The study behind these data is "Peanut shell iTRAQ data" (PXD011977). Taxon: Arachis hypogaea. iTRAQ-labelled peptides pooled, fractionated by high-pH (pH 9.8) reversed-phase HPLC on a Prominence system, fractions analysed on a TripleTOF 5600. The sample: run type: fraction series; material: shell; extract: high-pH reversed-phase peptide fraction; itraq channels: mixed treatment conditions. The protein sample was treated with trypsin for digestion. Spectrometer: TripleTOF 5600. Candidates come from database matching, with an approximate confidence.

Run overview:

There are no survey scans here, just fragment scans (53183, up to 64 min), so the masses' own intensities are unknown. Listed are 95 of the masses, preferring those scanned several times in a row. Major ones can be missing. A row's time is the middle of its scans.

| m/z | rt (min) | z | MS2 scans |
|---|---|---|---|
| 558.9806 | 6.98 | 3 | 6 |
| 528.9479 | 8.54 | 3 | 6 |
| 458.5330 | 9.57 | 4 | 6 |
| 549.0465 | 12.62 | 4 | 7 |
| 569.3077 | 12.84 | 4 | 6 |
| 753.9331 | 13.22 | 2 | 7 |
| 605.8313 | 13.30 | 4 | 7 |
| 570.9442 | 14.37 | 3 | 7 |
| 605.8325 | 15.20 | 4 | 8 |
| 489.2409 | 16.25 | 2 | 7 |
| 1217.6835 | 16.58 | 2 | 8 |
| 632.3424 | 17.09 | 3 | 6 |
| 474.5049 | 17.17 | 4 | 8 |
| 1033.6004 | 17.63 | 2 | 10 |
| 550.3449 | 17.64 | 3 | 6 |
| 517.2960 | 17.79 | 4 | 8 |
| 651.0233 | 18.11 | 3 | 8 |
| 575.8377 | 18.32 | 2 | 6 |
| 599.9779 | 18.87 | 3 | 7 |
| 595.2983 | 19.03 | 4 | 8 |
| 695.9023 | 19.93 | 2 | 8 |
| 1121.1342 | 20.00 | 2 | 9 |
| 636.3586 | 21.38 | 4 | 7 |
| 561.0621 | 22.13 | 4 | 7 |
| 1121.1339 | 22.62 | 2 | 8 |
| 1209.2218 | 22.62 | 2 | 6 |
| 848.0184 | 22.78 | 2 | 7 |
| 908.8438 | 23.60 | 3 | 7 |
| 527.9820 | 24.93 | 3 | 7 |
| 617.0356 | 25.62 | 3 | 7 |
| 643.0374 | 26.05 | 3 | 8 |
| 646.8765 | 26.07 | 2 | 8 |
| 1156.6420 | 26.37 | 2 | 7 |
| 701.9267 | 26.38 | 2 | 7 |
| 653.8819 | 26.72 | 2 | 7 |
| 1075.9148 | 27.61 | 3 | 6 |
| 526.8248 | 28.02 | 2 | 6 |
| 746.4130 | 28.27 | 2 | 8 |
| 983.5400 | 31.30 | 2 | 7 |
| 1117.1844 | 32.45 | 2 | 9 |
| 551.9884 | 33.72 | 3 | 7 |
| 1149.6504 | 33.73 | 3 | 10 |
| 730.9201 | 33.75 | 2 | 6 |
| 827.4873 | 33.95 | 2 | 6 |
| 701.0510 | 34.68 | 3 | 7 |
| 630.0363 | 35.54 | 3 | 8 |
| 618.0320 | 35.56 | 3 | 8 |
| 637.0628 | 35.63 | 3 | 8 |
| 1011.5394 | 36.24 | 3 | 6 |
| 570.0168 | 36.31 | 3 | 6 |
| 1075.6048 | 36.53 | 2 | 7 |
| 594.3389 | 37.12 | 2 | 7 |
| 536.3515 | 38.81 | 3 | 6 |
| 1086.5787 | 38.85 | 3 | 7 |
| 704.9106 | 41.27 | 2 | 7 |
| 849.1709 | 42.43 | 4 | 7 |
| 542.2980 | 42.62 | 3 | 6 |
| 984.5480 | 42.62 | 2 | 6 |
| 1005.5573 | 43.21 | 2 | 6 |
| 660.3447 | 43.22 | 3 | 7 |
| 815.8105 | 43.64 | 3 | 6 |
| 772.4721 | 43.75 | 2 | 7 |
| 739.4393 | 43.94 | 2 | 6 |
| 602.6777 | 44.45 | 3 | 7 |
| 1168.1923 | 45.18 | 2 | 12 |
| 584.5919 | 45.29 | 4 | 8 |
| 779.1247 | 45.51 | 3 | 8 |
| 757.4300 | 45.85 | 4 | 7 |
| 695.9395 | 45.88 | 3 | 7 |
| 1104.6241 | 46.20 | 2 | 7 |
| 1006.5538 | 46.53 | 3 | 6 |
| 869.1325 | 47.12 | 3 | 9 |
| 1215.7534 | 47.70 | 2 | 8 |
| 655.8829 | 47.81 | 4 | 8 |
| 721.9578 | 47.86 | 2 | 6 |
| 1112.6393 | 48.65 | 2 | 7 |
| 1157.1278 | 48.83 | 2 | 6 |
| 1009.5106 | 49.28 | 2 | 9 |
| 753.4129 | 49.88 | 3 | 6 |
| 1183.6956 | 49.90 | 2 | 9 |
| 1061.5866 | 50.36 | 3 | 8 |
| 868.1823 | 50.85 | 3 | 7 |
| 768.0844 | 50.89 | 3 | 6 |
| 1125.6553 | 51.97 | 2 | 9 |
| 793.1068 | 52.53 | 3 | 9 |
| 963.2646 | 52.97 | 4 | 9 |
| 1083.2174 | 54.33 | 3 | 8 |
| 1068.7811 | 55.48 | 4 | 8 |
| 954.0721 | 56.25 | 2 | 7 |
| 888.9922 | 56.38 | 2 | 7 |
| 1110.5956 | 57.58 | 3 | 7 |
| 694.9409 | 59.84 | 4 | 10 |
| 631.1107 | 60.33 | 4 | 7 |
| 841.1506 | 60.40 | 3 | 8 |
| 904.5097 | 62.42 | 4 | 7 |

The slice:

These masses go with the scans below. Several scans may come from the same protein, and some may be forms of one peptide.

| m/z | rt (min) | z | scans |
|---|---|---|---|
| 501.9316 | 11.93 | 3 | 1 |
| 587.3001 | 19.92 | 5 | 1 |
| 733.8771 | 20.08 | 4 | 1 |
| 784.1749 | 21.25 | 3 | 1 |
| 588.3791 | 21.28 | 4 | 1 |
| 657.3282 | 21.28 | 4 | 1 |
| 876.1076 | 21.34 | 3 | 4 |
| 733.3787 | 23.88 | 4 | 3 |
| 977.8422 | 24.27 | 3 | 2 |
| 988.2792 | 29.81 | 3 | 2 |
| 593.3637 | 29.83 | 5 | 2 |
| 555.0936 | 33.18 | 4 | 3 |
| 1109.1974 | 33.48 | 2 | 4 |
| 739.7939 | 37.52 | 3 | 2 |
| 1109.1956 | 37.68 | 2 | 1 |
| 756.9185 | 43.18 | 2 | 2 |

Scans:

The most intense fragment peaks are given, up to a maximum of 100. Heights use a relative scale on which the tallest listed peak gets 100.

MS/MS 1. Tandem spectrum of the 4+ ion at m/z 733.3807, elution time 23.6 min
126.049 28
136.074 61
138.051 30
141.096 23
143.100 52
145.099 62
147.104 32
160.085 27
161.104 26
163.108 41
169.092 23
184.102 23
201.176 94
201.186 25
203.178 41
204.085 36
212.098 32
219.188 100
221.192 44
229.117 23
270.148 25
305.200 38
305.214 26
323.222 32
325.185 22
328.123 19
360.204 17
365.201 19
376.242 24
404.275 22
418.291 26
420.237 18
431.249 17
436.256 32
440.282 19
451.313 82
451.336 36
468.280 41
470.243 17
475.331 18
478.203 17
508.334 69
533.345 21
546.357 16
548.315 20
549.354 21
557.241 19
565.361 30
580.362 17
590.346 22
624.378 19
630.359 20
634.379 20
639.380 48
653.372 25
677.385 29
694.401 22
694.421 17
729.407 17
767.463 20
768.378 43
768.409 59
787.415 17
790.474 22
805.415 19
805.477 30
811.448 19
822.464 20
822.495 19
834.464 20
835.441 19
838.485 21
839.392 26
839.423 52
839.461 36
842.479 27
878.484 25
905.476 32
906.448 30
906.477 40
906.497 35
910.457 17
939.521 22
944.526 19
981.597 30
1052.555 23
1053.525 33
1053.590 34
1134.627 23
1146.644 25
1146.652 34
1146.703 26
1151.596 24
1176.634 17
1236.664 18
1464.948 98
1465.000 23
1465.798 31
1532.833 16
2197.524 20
Suggested sequence: (itraq8)-YGQDAVNVGDEGGFAPNIQENK(itraq8)
Conf.: 0.90
Identified fragments: 136.074 = immonium Y, 305.214 = tag ion, 440.282 = a_1, 451.313 = y_1, 468.280 = b_1, 565.361 = y_2, 677.385 = y_3-NH3, 694.401 = y_3, 768.378 = b_4, 822.464 = y_4, 839.423 = b_5, 1146.644 = y_7, 1151.596 = b_8

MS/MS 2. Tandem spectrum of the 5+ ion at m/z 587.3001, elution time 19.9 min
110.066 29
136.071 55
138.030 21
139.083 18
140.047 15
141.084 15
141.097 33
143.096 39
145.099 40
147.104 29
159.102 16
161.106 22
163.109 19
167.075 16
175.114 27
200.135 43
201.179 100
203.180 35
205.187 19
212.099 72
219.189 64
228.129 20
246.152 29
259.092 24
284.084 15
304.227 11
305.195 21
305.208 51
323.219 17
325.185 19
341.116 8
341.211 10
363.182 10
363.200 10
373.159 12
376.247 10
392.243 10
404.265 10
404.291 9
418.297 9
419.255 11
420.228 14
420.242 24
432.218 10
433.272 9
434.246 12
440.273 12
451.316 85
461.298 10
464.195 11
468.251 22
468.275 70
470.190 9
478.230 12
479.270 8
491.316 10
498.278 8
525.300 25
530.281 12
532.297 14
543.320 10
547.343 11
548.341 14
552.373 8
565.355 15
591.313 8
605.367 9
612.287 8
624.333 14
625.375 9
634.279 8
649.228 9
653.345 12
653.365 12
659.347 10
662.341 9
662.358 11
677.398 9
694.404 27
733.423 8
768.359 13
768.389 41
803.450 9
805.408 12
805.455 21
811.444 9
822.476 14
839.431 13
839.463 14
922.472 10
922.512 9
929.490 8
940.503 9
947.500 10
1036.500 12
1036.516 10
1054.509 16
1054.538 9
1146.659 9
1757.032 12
Suggested sequence: (itraq8)-YGQDATNVGDEGGFAPNIQENK(itraq8)
Conf.: 0.99
Identified fragments: 440.273 = a_1, 451.316 = y_1, 468.275 = b_1, 525.300 = b_2, 548.341 = y_2-NH3, 565.355 = y_2, 625.375 = a_3, 653.365 = b_3, 694.404 = y_3, 768.389 = b_4, 805.455 = y_4-NH3, 822.476 = y_4, 839.431 = b_5, 922.472 = b_6-H2O, 1036.500 = b_7-H2O, 1054.509 = b_7, 1146.659 = y_7

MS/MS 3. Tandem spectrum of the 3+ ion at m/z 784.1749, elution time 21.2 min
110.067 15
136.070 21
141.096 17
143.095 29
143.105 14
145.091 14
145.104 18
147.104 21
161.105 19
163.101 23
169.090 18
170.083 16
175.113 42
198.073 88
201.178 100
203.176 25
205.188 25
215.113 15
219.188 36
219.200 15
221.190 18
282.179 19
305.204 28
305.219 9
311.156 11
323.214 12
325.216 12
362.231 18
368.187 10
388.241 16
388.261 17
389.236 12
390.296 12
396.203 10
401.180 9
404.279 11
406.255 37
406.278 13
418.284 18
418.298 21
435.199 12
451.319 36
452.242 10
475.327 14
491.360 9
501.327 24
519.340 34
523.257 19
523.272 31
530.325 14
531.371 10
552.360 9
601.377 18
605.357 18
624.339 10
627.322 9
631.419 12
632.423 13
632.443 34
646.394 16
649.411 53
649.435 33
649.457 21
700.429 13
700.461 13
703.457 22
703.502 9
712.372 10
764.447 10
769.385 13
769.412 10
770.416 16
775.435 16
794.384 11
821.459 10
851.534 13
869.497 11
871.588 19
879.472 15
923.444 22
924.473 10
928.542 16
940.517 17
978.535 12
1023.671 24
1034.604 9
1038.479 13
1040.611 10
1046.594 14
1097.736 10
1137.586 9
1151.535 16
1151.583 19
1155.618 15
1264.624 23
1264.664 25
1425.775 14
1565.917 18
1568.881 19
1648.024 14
Suggested sequence: (itraq8)-TIIAPALIGK(itraq8)DPTK(itraq8)
Conf.: 0.99
Identified fragments: 325.216 = y_3++, 406.255 = b_1, 451.319 = y_1, 501.327 = b_2-H2O, 519.340 = b_2, 552.360 = y_2, 631.419 = y_3-H2O, 632.423 = b_3, 649.411 = y_3, 703.457 = b_4, 764.447 = y_4, 851.534 = b_11++, 1097.736 = b_8, 1648.024 = y_10

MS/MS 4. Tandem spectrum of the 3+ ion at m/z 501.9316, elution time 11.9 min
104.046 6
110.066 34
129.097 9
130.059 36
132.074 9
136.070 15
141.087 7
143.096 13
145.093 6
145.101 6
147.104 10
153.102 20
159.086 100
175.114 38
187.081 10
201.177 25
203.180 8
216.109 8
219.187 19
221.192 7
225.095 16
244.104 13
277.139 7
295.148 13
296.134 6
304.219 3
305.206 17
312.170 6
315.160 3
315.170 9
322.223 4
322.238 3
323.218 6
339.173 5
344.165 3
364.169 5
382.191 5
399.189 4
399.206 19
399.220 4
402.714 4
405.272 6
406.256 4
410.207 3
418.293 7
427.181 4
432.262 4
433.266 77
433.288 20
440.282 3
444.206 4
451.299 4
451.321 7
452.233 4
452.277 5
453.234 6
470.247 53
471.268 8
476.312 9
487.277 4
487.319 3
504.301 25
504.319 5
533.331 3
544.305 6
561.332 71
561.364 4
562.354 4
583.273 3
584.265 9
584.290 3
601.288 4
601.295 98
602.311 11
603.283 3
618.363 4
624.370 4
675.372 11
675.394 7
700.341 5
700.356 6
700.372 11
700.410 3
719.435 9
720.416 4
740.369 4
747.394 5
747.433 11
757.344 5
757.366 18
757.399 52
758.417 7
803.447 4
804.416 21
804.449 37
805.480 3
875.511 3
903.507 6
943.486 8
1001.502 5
Suggested sequence: (itraq8)-QAGWGVMASHR
Conf.: 0.99
Identified fragments: 175.114 = y_1, 295.148 = y_2-NH3, 296.134 = internal-ASH, 312.170 = y_2, 382.191 = y_3-NH3, 399.206 = y_3, 405.272 = a_1, 433.266 = b_1, 452.233 = y_4-H2O, 470.247 = y_4, 476.312 = a_2, 487.277 = b_2-NH3, 504.301 = b_2, 533.331 = a_3, 544.305 = b_3-NH3, 561.332 = b_3, 583.273 = y_5-H2O, 584.265 = y_5-NH3, 601.288 = y_5, 700.356 = y_6, 747.394 = b_4, 757.366 = y_7, 804.416 = b_5, 903.507 = b_6

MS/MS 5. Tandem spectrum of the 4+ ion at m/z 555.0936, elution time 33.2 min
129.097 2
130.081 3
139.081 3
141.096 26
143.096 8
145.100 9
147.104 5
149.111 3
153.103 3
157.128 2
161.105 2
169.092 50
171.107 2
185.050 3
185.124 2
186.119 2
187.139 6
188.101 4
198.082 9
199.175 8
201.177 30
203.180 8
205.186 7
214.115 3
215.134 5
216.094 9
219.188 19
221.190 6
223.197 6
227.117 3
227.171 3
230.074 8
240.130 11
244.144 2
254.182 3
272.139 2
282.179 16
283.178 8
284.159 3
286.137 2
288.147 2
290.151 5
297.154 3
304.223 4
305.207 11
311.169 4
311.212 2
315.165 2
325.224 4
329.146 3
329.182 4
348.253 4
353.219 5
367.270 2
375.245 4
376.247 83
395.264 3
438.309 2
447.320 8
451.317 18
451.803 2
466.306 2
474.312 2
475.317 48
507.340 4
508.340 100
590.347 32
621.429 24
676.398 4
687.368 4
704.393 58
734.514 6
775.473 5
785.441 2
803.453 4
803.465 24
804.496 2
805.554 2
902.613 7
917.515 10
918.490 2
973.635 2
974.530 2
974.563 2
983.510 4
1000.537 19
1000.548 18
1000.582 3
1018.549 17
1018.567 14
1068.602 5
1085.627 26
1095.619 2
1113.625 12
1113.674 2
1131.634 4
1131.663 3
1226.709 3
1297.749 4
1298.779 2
Suggested sequence: (itraq8)-AVN(deam)NVNTIIAPALIGK(itraq8)
Conf.: 0.95
Identified fragments: 297.154 = internal-VNT-H2O, 311.169 = internal-NTI-H2O, 311.212 = y_3++, 315.165 = internal-VNT, 329.146 = internal-VN(deam)N, 329.182 = internal-NTI, 348.253 = a_1, 353.219 = internal-IAPA, 376.247 = b_1, 395.264 = internal-IIAP, 447.320 = a_2, 451.317 = y_1, 451.803 = y_6++, 475.317 = b_2, 508.340 = y_2, 590.347 = b_3, 621.429 = y_3, 676.398 = a_4, 687.368 = b_4-NH3, 704.393 = b_4, 734.514 = y_4, 785.441 = b_5-H2O, 803.453 = b_5, 805.554 = y_5, 902.613 = y_6, 917.515 = b_6, 973.635 = y_7, 1000.537 = b_7-H2O, 1018.549 = b_7, 1113.625 = b_8-H2O, 1131.634 = b_8, 1226.709 = b_9-H2O, 1297.749 = b_10-H2O

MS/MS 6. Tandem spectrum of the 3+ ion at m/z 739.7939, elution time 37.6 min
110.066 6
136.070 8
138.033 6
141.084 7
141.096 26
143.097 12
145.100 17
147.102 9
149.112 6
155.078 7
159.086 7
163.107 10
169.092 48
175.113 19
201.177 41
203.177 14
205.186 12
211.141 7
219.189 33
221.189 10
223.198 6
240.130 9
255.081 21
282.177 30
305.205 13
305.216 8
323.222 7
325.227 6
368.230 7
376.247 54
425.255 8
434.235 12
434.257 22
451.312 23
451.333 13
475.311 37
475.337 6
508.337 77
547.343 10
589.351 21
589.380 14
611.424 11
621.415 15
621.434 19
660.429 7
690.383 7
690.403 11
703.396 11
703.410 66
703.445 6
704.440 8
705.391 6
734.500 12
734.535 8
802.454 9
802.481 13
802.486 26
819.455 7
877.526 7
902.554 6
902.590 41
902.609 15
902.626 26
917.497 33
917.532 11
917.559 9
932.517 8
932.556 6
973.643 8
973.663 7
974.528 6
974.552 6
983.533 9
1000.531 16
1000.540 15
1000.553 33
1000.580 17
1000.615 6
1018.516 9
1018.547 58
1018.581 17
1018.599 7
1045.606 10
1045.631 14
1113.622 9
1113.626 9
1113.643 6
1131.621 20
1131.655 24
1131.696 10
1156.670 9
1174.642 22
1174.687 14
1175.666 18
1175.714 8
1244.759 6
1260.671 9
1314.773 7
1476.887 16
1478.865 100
Same neutral mass as scan 5, at another charge, but 4 min later. A modification may sit on another residue here, which would move the fragments between the two sites. The peaks in common include scan 5's b_6, b_7, b_8, y_1, y_2, y_3, y_4 and y_7.
Suggested sequence: (itraq8)-AVNNVN(deam)TIIAPALIGK(itraq8)
Conf.: 0.98
Identified fragments: 282.177 = internal-IAP, 376.247 = b_1, 451.312 = y_1, 475.311 = b_2, 508.337 = y_2, 589.351 = b_3, 621.415 = y_3, 703.410 = b_4, 734.500 = y_4, 802.481 = b_5, 902.590 = y_6, 917.497 = b_6, 973.643 = y_7, 1000.540 = b_7-H2O, 1018.547 = b_7, 1113.622 = b_8-H2O, 1131.621 = b_8

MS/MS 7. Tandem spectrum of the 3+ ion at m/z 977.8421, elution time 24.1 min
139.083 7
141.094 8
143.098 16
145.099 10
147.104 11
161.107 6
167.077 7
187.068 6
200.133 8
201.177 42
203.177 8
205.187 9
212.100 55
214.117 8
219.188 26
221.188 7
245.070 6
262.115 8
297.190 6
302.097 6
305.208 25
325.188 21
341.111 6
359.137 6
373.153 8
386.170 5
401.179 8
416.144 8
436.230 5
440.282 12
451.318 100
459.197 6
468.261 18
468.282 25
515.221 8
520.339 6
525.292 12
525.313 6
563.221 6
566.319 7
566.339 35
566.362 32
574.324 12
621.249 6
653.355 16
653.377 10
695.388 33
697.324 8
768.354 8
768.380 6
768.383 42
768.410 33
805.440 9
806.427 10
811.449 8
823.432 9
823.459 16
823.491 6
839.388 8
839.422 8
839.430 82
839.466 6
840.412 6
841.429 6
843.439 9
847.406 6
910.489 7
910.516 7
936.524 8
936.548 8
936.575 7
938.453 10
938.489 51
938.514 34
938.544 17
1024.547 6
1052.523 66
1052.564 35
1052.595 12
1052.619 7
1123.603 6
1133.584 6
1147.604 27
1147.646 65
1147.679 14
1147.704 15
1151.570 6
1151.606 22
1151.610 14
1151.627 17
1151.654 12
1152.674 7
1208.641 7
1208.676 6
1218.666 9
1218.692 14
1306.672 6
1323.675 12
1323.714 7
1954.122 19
Relative to scan 1, this peptide measures about 1.01 Da heavier. Shared peaks include scan 1's b_1, b_4, b_5, b_8 and y_1. Moved by the same mass: that scan's y_4 to 823.459, y_7 to 1147.646.
Suggested sequence: (itraq8)-YGQDAVNVGDEGGFAPNIQEN(deam)K(itraq8)
Conf.: 0.99
Identified fragments: 302.097 = internal-GDE, 325.188 = internal-PNI, 386.170 = internal-NVGD, 440.282 = a_1, 451.318 = y_1, 468.282 = b_1, 525.292 = b_2, 566.339 = y_2, 574.324 = y_7++, 653.355 = b_3, 695.388 = y_3, 768.383 = b_4, 805.440 = y_4-H2O, 806.427 = y_4-NH3, 823.459 = y_4, 839.422 = b_5, 910.489 = a_6, 936.524 = y_5, 938.489 = b_6, 1052.523 = b_7, 1123.603 = a_8, 1133.584 = b_8-H2O, 1147.646 = y_7, 1151.606 = b_8, 1208.641 = b_9, 1218.666 = y_8

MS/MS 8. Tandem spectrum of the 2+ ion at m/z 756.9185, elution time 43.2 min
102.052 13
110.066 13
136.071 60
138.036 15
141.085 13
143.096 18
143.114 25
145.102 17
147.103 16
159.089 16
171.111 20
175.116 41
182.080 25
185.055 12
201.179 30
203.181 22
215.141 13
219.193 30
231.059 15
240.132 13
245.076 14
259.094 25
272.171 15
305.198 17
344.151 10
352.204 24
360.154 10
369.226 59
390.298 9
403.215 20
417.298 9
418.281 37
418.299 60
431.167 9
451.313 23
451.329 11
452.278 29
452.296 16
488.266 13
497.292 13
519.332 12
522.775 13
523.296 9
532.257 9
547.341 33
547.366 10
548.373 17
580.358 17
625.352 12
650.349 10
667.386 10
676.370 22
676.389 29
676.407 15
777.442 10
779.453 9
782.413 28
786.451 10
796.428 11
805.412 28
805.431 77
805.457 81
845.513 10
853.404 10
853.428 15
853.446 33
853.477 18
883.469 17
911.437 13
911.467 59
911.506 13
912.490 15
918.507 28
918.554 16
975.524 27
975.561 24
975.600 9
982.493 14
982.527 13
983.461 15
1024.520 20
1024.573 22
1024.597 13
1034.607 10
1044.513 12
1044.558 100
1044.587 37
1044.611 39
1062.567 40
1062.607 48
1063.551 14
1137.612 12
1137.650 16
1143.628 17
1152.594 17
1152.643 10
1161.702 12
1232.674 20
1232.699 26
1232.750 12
Suggested sequence: (itraq8)-IEEELGSVAVY
Conf.: 0.99
Identified fragments: 182.080 = y_1, 390.298 = a_1, 418.299 = b_1, 547.341 = b_2, 676.389 = b_3, 805.431 = b_4, 918.507 = b_5, 975.524 = b_6, 1044.558 = b_7-H2O, 1062.567 = b_7, 1143.628 = b_8-H2O, 1232.674 = b_9

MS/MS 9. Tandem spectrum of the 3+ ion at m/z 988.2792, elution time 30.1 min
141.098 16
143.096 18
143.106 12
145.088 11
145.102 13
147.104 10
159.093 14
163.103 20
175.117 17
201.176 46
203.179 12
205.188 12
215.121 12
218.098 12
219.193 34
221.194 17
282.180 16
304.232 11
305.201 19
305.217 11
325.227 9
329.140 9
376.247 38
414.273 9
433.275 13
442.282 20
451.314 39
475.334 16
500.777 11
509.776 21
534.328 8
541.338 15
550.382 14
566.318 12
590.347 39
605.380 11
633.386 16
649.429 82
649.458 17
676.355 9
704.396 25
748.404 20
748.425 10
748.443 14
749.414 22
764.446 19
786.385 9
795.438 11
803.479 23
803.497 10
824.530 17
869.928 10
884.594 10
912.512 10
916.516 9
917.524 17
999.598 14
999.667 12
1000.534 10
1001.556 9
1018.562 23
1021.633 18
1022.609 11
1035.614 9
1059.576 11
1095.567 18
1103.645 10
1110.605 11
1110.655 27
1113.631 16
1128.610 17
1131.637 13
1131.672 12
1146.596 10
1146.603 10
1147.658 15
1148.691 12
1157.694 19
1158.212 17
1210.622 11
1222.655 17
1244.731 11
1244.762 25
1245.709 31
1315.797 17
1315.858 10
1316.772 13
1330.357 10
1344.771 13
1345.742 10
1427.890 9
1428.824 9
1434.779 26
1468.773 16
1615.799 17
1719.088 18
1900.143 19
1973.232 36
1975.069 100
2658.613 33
Against scan 6, this peptide measures about 745.46 Da heavier. The peaks in common include scan 6's b_1, b_7, b_8 and y_1. Shifted by that mass: scan 6's y_7 to 1719.088 (y_11 here).
Suggested sequence: (itraq8)-AVN(deam)NVNTIIAPALIGK(itraq8)DPTK(itraq8)
Conf.: 0.95
Identified fragments: 305.217 = tag ion, 376.247 = b_1, 451.314 = y_1, 590.347 = b_3, 649.429 = y_3, 704.396 = b_4, 764.446 = y_4, 803.479 = b_5, 824.530 = y_10++, 884.594 = internal-PALIGK(itraq8), 917.524 = b_6, 1000.534 = b_7-H2O, 1018.562 = b_7, 1103.645 = a_8, 1113.631 = b_8-H2O, 1131.637 = b_8, 1148.691 = b_17-H2O++, 1157.694 = b_17++, 1244.731 = b_9, 1719.088 = y_11

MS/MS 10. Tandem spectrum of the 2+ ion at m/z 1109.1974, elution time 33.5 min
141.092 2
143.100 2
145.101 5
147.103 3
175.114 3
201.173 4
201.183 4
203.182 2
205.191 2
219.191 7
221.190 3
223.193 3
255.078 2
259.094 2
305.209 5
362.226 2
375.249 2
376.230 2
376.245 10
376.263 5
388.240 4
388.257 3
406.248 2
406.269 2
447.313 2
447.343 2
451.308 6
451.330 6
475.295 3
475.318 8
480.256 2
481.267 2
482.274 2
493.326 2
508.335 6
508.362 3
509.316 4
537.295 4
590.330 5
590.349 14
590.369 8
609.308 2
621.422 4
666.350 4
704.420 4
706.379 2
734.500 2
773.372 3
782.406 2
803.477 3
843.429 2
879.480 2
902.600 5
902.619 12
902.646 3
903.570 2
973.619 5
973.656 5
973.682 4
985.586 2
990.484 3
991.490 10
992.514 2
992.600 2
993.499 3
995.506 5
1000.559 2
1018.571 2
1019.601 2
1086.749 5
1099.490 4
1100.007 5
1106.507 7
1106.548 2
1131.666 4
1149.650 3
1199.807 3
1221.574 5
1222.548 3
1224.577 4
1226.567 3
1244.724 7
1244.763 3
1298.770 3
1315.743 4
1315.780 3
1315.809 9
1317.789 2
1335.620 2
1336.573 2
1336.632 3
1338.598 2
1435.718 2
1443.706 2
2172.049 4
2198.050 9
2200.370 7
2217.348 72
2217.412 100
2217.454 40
The same neutral mass as scan 6, in a different charge state, but 4 min earlier. A modification may sit on another residue here, which would move the fragments between the two sites. Shared peaks include that scan's b_1, b_2, y_2, y_3, y_4 and y_6.
Suggested sequence: (itraq8)-AVN(deam)NVNTIIAPALIGK(itraq8)
Conf.: 0.80
Identified fragments: 305.209 = tag ion, 376.245 = b_1, 475.318 = b_2, 508.335 = y_2, 590.349 = b_3, 621.422 = y_3, 734.500 = y_4, 902.600 = y_6, 973.619 = y_7, 1199.807 = y_9, 1244.724 = b_9, 1315.743 = b_10, 2217.348 = prec

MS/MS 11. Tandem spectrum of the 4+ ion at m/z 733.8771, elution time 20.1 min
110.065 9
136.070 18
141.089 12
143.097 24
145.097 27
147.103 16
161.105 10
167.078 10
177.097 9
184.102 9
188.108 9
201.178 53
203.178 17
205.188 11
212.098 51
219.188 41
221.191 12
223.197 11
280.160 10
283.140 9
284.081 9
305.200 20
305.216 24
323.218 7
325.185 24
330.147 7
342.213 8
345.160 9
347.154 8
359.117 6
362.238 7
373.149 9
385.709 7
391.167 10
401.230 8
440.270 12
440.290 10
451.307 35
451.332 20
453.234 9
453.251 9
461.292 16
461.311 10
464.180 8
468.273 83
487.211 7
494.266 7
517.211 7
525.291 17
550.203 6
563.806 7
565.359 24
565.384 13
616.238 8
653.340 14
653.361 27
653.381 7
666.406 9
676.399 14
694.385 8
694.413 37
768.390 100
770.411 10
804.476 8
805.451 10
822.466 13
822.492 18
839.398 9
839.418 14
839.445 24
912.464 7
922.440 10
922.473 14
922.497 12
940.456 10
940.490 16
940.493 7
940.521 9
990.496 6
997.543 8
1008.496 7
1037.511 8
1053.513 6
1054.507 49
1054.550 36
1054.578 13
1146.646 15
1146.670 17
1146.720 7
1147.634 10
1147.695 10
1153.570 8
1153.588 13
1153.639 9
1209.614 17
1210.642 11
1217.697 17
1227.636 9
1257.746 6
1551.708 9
The same neutral mass as scan 2, at another charge and at about the same time. The peaks in common include that scan's b_3, b_4, b_5, b_7, y_2, y_3, y_4 and y_7.
Suggested sequence: (itraq8)-YGQDATNVGDEGGFAPNIQENK(itraq8)
Conf.: 0.99
Identified fragments: 283.140 = internal-APN, 305.216 = tag ion, 468.273 = b_1, 525.291 = b_2, 565.359 = y_2, 653.361 = b_3, 676.399 = y_3-H2O, 694.413 = y_3, 768.390 = b_4, 805.451 = y_4-NH3, 822.466 = y_4, 839.418 = b_5, 922.473 = b_6-H2O, 940.456 = b_6, 1054.507 = b_7, 1146.646 = y_7, 1153.588 = b_8, 1217.697 = y_8, 1551.708 = b_13-NH3

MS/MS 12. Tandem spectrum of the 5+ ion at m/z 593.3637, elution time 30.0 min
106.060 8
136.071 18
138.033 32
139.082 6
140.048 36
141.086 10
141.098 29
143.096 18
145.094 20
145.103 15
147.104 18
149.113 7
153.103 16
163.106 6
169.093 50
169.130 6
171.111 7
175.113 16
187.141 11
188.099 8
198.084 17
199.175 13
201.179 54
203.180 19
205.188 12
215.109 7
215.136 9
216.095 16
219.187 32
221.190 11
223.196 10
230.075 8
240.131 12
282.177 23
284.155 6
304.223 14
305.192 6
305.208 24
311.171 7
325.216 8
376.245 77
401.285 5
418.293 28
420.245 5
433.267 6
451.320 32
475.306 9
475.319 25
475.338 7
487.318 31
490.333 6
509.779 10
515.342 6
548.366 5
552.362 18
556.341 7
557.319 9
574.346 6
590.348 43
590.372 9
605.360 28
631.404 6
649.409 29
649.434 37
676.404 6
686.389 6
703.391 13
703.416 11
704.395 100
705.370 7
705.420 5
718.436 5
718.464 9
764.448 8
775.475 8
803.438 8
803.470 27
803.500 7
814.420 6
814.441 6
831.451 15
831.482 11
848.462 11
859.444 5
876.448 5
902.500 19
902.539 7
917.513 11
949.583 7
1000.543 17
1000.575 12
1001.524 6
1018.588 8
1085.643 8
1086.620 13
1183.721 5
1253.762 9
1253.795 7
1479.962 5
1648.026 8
Same neutral mass as scan 9, in a different charge state and at about the same time. Shared peaks include scan 9's b_1, b_3, b_4, b_5, b_6, y_1 and y_4.
Suggested sequence: (itraq8)-AVN(deam)NVNTIIAPALIGK(itraq8)DPTK(itraq8)
Conf.: 0.95
Identified fragments: 325.216 = y_3++, 376.245 = b_1, 451.320 = y_1, 475.319 = b_2, 552.362 = y_2, 590.348 = b_3, 590.372 = y_5-NH3++, 605.360 = internal-GK(itraq8)D, 631.404 = y_3-H2O, 649.409 = y_3, 686.389 = b_4-H2O, 704.395 = b_4, 764.448 = y_4, 803.470 = b_5, 917.513 = b_6, 1000.543 = b_7-H2O, 1001.524 = b_7-NH3, 1253.762 = y_6, 1479.962 = y_8, 1648.026 = y_10

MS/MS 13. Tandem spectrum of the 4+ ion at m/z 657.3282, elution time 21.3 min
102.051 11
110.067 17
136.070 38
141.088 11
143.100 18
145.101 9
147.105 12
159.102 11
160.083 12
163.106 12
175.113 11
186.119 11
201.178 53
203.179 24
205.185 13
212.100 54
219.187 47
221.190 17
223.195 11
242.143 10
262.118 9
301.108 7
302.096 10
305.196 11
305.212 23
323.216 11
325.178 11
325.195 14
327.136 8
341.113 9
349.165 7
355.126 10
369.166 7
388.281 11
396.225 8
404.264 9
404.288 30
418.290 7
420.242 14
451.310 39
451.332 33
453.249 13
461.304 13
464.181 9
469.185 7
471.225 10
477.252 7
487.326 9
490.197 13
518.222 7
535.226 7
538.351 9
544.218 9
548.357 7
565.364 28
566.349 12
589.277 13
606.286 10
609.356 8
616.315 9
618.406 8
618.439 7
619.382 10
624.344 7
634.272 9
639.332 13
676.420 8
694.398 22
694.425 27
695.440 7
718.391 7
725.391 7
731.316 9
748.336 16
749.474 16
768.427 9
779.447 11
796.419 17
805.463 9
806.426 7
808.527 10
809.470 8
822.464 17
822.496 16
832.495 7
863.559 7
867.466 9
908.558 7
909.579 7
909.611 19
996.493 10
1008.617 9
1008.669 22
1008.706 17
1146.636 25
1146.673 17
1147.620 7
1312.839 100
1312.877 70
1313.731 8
Compared with scan 1, this peptide measures about 304.21 Da lighter. The peaks in common include scan 1's y_1, y_2, y_3, y_4 and y_7.
Suggested sequence: YGQDAVNVGDEGGFAPNIQENK(itraq8)
Conf.: 0.90
Identified fragments: 305.212 = tag ion, 451.310 = y_1, 464.181 = b_4, 565.364 = y_2, 606.286 = a_6, 634.272 = b_6, 694.398 = y_3, 748.336 = b_7, 822.464 = y_4, 1146.636 = y_7

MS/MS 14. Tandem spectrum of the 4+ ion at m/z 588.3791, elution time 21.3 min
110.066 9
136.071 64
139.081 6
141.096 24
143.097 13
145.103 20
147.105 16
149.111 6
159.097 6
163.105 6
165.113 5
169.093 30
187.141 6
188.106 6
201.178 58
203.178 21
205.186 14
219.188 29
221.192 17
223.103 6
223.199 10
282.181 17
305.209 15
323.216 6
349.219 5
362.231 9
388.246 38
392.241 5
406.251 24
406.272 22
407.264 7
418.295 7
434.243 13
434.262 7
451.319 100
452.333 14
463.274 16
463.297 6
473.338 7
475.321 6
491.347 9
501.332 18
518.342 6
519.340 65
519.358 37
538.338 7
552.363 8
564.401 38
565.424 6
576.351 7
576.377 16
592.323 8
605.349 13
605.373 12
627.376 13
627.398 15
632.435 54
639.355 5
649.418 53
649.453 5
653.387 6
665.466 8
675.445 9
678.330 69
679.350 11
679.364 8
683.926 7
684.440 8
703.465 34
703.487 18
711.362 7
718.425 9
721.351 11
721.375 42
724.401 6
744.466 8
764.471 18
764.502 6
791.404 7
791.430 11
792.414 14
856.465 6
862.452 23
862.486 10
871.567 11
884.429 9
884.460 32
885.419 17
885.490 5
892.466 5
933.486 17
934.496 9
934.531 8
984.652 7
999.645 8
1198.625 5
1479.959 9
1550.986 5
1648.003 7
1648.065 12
Same neutral mass as scan 3, at another charge and at about the same time. Recurring here: scan 3's b_2, b_3, b_4, y_1, y_2, y_3 and y_10.
Suggested sequence: (itraq8)-TIIAPALIGK(itraq8)DPTK(itraq8)
Conf.: 0.99
Identified fragments: 282.181 = internal-IAP, 451.319 = y_1, 491.347 = a_2, 501.332 = b_2-H2O, 519.340 = b_2, 552.363 = y_2, 627.398 = y_6++, 632.435 = b_3, 649.418 = y_3, 683.926 = y_7++, 703.465 = b_4, 871.567 = b_6, 984.652 = b_7, 1479.959 = y_8, 1550.986 = y_9, 1648.003 = y_10

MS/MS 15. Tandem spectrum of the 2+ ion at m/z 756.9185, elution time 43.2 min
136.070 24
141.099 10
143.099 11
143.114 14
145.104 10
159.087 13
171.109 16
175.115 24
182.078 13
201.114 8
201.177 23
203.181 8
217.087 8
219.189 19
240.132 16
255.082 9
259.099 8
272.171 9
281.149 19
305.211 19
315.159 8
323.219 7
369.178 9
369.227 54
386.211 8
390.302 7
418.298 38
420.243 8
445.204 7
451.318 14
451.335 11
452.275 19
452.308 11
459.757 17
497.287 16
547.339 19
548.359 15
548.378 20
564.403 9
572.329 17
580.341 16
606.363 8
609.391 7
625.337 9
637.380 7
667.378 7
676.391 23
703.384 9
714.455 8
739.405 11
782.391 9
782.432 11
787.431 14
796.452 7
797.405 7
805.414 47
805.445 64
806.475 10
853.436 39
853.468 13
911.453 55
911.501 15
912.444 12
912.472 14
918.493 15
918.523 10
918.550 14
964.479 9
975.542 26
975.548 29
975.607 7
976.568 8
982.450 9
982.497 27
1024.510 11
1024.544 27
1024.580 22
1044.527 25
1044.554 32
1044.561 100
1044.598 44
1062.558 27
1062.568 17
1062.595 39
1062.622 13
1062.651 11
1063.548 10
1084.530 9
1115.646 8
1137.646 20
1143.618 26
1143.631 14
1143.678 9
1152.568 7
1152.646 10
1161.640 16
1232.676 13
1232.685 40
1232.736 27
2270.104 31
Same precursor as scan 8 and at about the same time. Shared peaks include scan 8's b_2, b_3, b_4, b_5, b_6, b_7, b_9 and y_1.
Suggested sequence: (itraq8)-IEEELGSVAVY
Conf.: 0.99
Identified fragments: 182.078 = y_1, 281.149 = y_2, 390.302 = a_1, 418.298 = b_1, 547.339 = b_2, 676.391 = b_3, 805.414 = b_4, 918.523 = b_5, 975.542 = b_6, 1044.554 = b_7-H2O, 1062.558 = b_7, 1143.618 = b_8-H2O, 1161.640 = b_8, 1232.676 = b_9

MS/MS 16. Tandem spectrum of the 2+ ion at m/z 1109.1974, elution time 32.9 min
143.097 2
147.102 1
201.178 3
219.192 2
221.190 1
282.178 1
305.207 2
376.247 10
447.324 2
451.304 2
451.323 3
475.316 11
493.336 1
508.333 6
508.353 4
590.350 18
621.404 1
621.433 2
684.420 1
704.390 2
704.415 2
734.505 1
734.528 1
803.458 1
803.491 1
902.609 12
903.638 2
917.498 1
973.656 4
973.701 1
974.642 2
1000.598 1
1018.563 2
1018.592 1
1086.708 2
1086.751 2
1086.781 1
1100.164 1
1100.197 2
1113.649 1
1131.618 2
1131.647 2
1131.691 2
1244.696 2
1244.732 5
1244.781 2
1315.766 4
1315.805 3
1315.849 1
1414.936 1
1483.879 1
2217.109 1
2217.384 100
The same neutral mass as scan 6, in a different charge state, but 5 min earlier. A modification may sit on another residue here, which would move the fragments between the two sites. Shared peaks include scan 6's b_2, b_6, b_7, b_8, y_1, y_2, y_4 and y_6.
Suggested sequence: (itraq8)-AVN(deam)NVNTIIAPALIGK(itraq8)
Conf.: 0.98
Identified fragments: 376.247 = b_1, 447.324 = a_2, 451.323 = y_1, 475.316 = b_2, 508.333 = y_2, 590.350 = b_3, 621.433 = y_3, 704.390 = b_4, 734.505 = y_4, 803.458 = b_5, 902.609 = y_6, 917.498 = b_6, 1018.563 = b_7, 1086.708 = y_8, 1100.164 = prec-H2O++, 1131.618 = b_8, 1244.732 = b_9, 1315.766 = b_10

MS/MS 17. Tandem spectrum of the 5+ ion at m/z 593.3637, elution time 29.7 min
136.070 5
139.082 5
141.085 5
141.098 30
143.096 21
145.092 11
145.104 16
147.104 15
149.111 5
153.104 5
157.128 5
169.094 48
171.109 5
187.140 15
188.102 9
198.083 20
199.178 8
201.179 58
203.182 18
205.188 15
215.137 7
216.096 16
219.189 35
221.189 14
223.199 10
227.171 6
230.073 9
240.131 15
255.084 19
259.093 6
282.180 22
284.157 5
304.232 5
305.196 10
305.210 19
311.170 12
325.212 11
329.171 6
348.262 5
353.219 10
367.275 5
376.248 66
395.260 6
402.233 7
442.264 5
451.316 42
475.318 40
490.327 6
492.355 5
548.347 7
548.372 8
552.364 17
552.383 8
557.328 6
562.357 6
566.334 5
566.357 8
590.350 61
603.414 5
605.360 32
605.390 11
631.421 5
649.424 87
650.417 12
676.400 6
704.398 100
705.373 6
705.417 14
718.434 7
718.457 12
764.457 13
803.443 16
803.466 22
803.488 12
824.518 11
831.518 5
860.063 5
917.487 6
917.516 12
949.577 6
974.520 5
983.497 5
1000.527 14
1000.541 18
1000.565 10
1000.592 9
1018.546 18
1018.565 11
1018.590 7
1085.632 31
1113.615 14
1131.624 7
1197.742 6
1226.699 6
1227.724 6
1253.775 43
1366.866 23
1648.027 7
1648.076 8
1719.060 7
Same precursor as scan 12 and at about the same time. The peaks in common include scan 12's b_5, y_1, y_2, y_3, y_3++, y_4, y_6 and y_10.
Suggested sequence: (itraq8)-AVN(deam)NVNTIIAPALIGK(itraq8)DPTK(itraq8)
Conf.: 0.95
Identified fragments: 188.102 = internal-NT-CO, 215.137 = internal-TI, 216.096 = internal-NT, 282.180 = internal-IAP, 305.210 = tag ion, 325.212 = y_3++, 353.219 = internal-IAPA, 376.248 = b_1, 442.264 = internal-NTII, 451.316 = y_1, 475.318 = b_2, 490.327 = internal-GK(itraq8), 552.364 = y_2, 562.357 = a_3, 590.350 = b_3, 603.414 = internal-IGK(itraq8), 605.360 = internal-GK(itraq8)D, 649.424 = y_3, 704.398 = b_4, 764.457 = y_4, 803.466 = b_5, 824.518 = y_10++, 917.487 = b_6, 1000.541 = b_7-H2O, 1018.546 = b_7, 1113.615 = b_8-H2O, 1131.624 = b_8, 1226.699 = b_9-H2O, 1253.775 = y_6, 1366.866 = y_7, 1648.027 = y_10, 1719.060 = y_11

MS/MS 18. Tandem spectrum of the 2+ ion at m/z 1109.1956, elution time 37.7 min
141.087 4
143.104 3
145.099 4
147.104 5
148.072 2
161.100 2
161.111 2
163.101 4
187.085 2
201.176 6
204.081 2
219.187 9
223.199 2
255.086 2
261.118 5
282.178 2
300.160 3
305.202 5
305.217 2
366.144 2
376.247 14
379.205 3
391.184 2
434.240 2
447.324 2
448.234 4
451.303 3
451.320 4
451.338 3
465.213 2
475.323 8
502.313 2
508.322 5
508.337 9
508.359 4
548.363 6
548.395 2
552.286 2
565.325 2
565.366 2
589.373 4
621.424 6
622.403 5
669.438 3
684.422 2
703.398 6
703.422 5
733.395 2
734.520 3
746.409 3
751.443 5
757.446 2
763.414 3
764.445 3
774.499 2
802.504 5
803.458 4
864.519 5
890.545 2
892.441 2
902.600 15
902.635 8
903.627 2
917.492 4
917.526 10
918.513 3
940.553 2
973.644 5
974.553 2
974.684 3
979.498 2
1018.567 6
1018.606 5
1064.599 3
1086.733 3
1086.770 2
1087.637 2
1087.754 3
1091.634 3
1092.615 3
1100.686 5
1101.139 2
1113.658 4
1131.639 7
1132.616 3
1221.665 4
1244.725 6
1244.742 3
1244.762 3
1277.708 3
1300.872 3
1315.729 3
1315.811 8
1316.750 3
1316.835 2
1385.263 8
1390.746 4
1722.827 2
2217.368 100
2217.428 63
The same precursor as scan 16, but 5 min later. A modification may sit on another residue here, which would move the fragments between the two sites. Shared peaks include that scan's b_7, b_8, b_9, y_1, y_2, y_3, y_4 and y_6.
Suggested sequence: (itraq8)-AVNN(deam)VNTIIAPALIGK(itraq8)
Conf.: 0.50
Competing matches: (itraq8)-AVNNVN(deam)TIIAPALIGK(itraq8), probability 0.15; (itraq8)-AVN(deam)NVNTIIAPALIGK(itraq8), probability 0.05
The doubt is over which residue is modified.
Identified fragments, taking the likeliest candidate: 376.247 = b_1, 447.324 = a_2, 451.320 = y_1, 475.323 = b_2, 508.337 = y_2, 589.373 = b_3, 621.424 = y_3, 734.520 = y_4, 803.458 = b_5, 902.600 = y_6, 917.492 = b_6, 973.644 = y_7, 1018.567 = b_7, 1086.733 = y_8, 1100.686 = prec-NH3++, 1131.639 = b_8, 1244.725 = b_9, 1300.872 = y_10, 1315.729 = b_10, 2217.368 = prec

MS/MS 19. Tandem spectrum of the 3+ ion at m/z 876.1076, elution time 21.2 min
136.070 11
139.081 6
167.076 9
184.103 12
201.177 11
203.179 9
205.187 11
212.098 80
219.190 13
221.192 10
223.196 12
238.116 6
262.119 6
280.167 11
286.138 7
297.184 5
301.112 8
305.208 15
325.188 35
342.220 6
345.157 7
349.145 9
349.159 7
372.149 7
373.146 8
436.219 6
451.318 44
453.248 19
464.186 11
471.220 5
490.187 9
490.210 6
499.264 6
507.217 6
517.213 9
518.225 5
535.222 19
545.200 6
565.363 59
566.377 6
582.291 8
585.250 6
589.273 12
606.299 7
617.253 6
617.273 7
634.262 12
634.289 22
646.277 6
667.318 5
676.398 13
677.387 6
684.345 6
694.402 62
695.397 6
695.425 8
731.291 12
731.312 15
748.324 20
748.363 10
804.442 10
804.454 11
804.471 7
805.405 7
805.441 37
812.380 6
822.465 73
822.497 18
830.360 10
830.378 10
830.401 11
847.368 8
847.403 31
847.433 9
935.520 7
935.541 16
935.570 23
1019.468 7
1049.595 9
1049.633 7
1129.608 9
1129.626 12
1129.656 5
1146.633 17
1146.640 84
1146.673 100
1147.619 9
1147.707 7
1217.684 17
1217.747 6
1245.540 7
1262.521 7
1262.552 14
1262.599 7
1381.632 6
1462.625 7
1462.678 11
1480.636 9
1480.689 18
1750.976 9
The same neutral mass as scan 13, in a different charge state and at about the same time. Shared peaks include scan 13's b_4, b_7, y_1, y_2, y_3, y_4 and y_7.
Suggested sequence: YGQDAVNVGDEGGFAPNIQENK(itraq8)
Conf.: 0.99
Identified fragments: 262.119 = internal-GGF, 286.138 = internal-DAV, 301.112 = internal-GQD, 325.188 = internal-PNI, 349.145 = b_3, 451.318 = y_1, 453.248 = internal-PNIQ, 464.186 = b_4, 507.217 = a_5, 517.213 = b_5-H2O, 535.222 = b_5, 565.363 = y_2, 582.291 = internal-PNIQE, 617.253 = b_6-NH3, 634.289 = b_6, 676.398 = y_3-H2O, 677.387 = y_3-NH3, 694.402 = y_3, 731.291 = b_7-NH3, 748.324 = b_7, 804.454 = y_4-H2O, 805.441 = y_4-NH3, 822.465 = y_4, 830.360 = b_8-NH3, 847.403 = b_8, 935.541 = y_5, 1049.595 = y_6, 1129.608 = y_7-NH3, 1146.640 = y_7, 1217.684 = y_8, 1262.521 = b_13, 1462.625 = b_15-H2O, 1480.636 = b_15

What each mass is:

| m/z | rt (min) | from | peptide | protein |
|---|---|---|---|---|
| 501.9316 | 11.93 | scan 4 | (itraq8)-QAGWGVMASHR | a variant or close relative of phosphopyruvate hydratase (A0A445CQ67) |
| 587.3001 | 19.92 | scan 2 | (itraq8)-YGQDATNVGDEGGFAPNIQENK(itraq8) | a variant or close relative of phosphopyruvate hydratase (A0A445CQ67) |
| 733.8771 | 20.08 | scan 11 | (itraq8)-YGQDATNVGDEGGFAPNIQENK(itraq8) | a variant or close relative of phosphopyruvate hydratase (A0A445CQ67) |
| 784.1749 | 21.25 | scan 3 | (itraq8)-TIIAPALIGK(itraq8)DPTK(itraq8) | phosphopyruvate hydratase (A0A445CQ67) |
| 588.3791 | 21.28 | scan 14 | (itraq8)-TIIAPALIGK(itraq8)DPTK(itraq8) | phosphopyruvate hydratase (A0A445CQ67) |
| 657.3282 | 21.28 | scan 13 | YGQDAVNVGDEGGFAPNIQENK(itraq8) | phosphopyruvate hydratase (A0A445CQ67) |
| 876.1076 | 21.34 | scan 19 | YGQDAVNVGDEGGFAPNIQENK(itraq8) | phosphopyruvate hydratase (A0A445CQ67) |
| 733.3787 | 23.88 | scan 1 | (itraq8)-YGQDAVNVGDEGGFAPNIQENK(itraq8) | phosphopyruvate hydratase (A0A445CQ67) |
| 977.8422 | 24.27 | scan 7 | (itraq8)-YGQDAVNVGDEGGFAPNIQEN(deam)K(itraq8) | phosphopyruvate hydratase (A0A445CQ67) |
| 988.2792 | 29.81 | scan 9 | (itraq8)-AVN(deam)NVNTIIAPALIGK(itraq8)DPTK(itraq8) | phosphopyruvate hydratase (A0A445CQ67) |
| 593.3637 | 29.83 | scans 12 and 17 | (itraq8)-AVN(deam)NVNTIIAPALIGK(itraq8)DPTK(itraq8) | phosphopyruvate hydratase (A0A445CQ67) |
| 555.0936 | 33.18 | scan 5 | (itraq8)-AVN(deam)NVNTIIAPALIGK(itraq8) | phosphopyruvate hydratase (A0A445CQ67) |
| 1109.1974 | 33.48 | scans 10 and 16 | (itraq8)-AVN(deam)NVNTIIAPALIGK(itraq8) | phosphopyruvate hydratase (A0A445CQ67) |
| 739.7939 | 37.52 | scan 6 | (itraq8)-AVNNVN(deam)TIIAPALIGK(itraq8) | phosphopyruvate hydratase (A0A445CQ67) |
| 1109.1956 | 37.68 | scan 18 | (itraq8)-AVNN(deam)VNTIIAPALIGK(itraq8) (uncertain) | phosphopyruvate hydratase (A0A445CQ67), if the peptide is right |
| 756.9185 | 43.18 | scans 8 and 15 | (itraq8)-IEEELGSVAVY | phosphopyruvate hydratase (A0A445CQ67) |

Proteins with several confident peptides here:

- Scans 1, 2, 3, 4, 5, 6, 7, 8, 9, 11, 12, 13, 14, 15, 16, 17 and 19: 7 peptides of phosphopyruvate hydratase (Ahy_A06g027922, A0A445CQ67) or of its close relatives. Scans 10 and 18 may belong here too.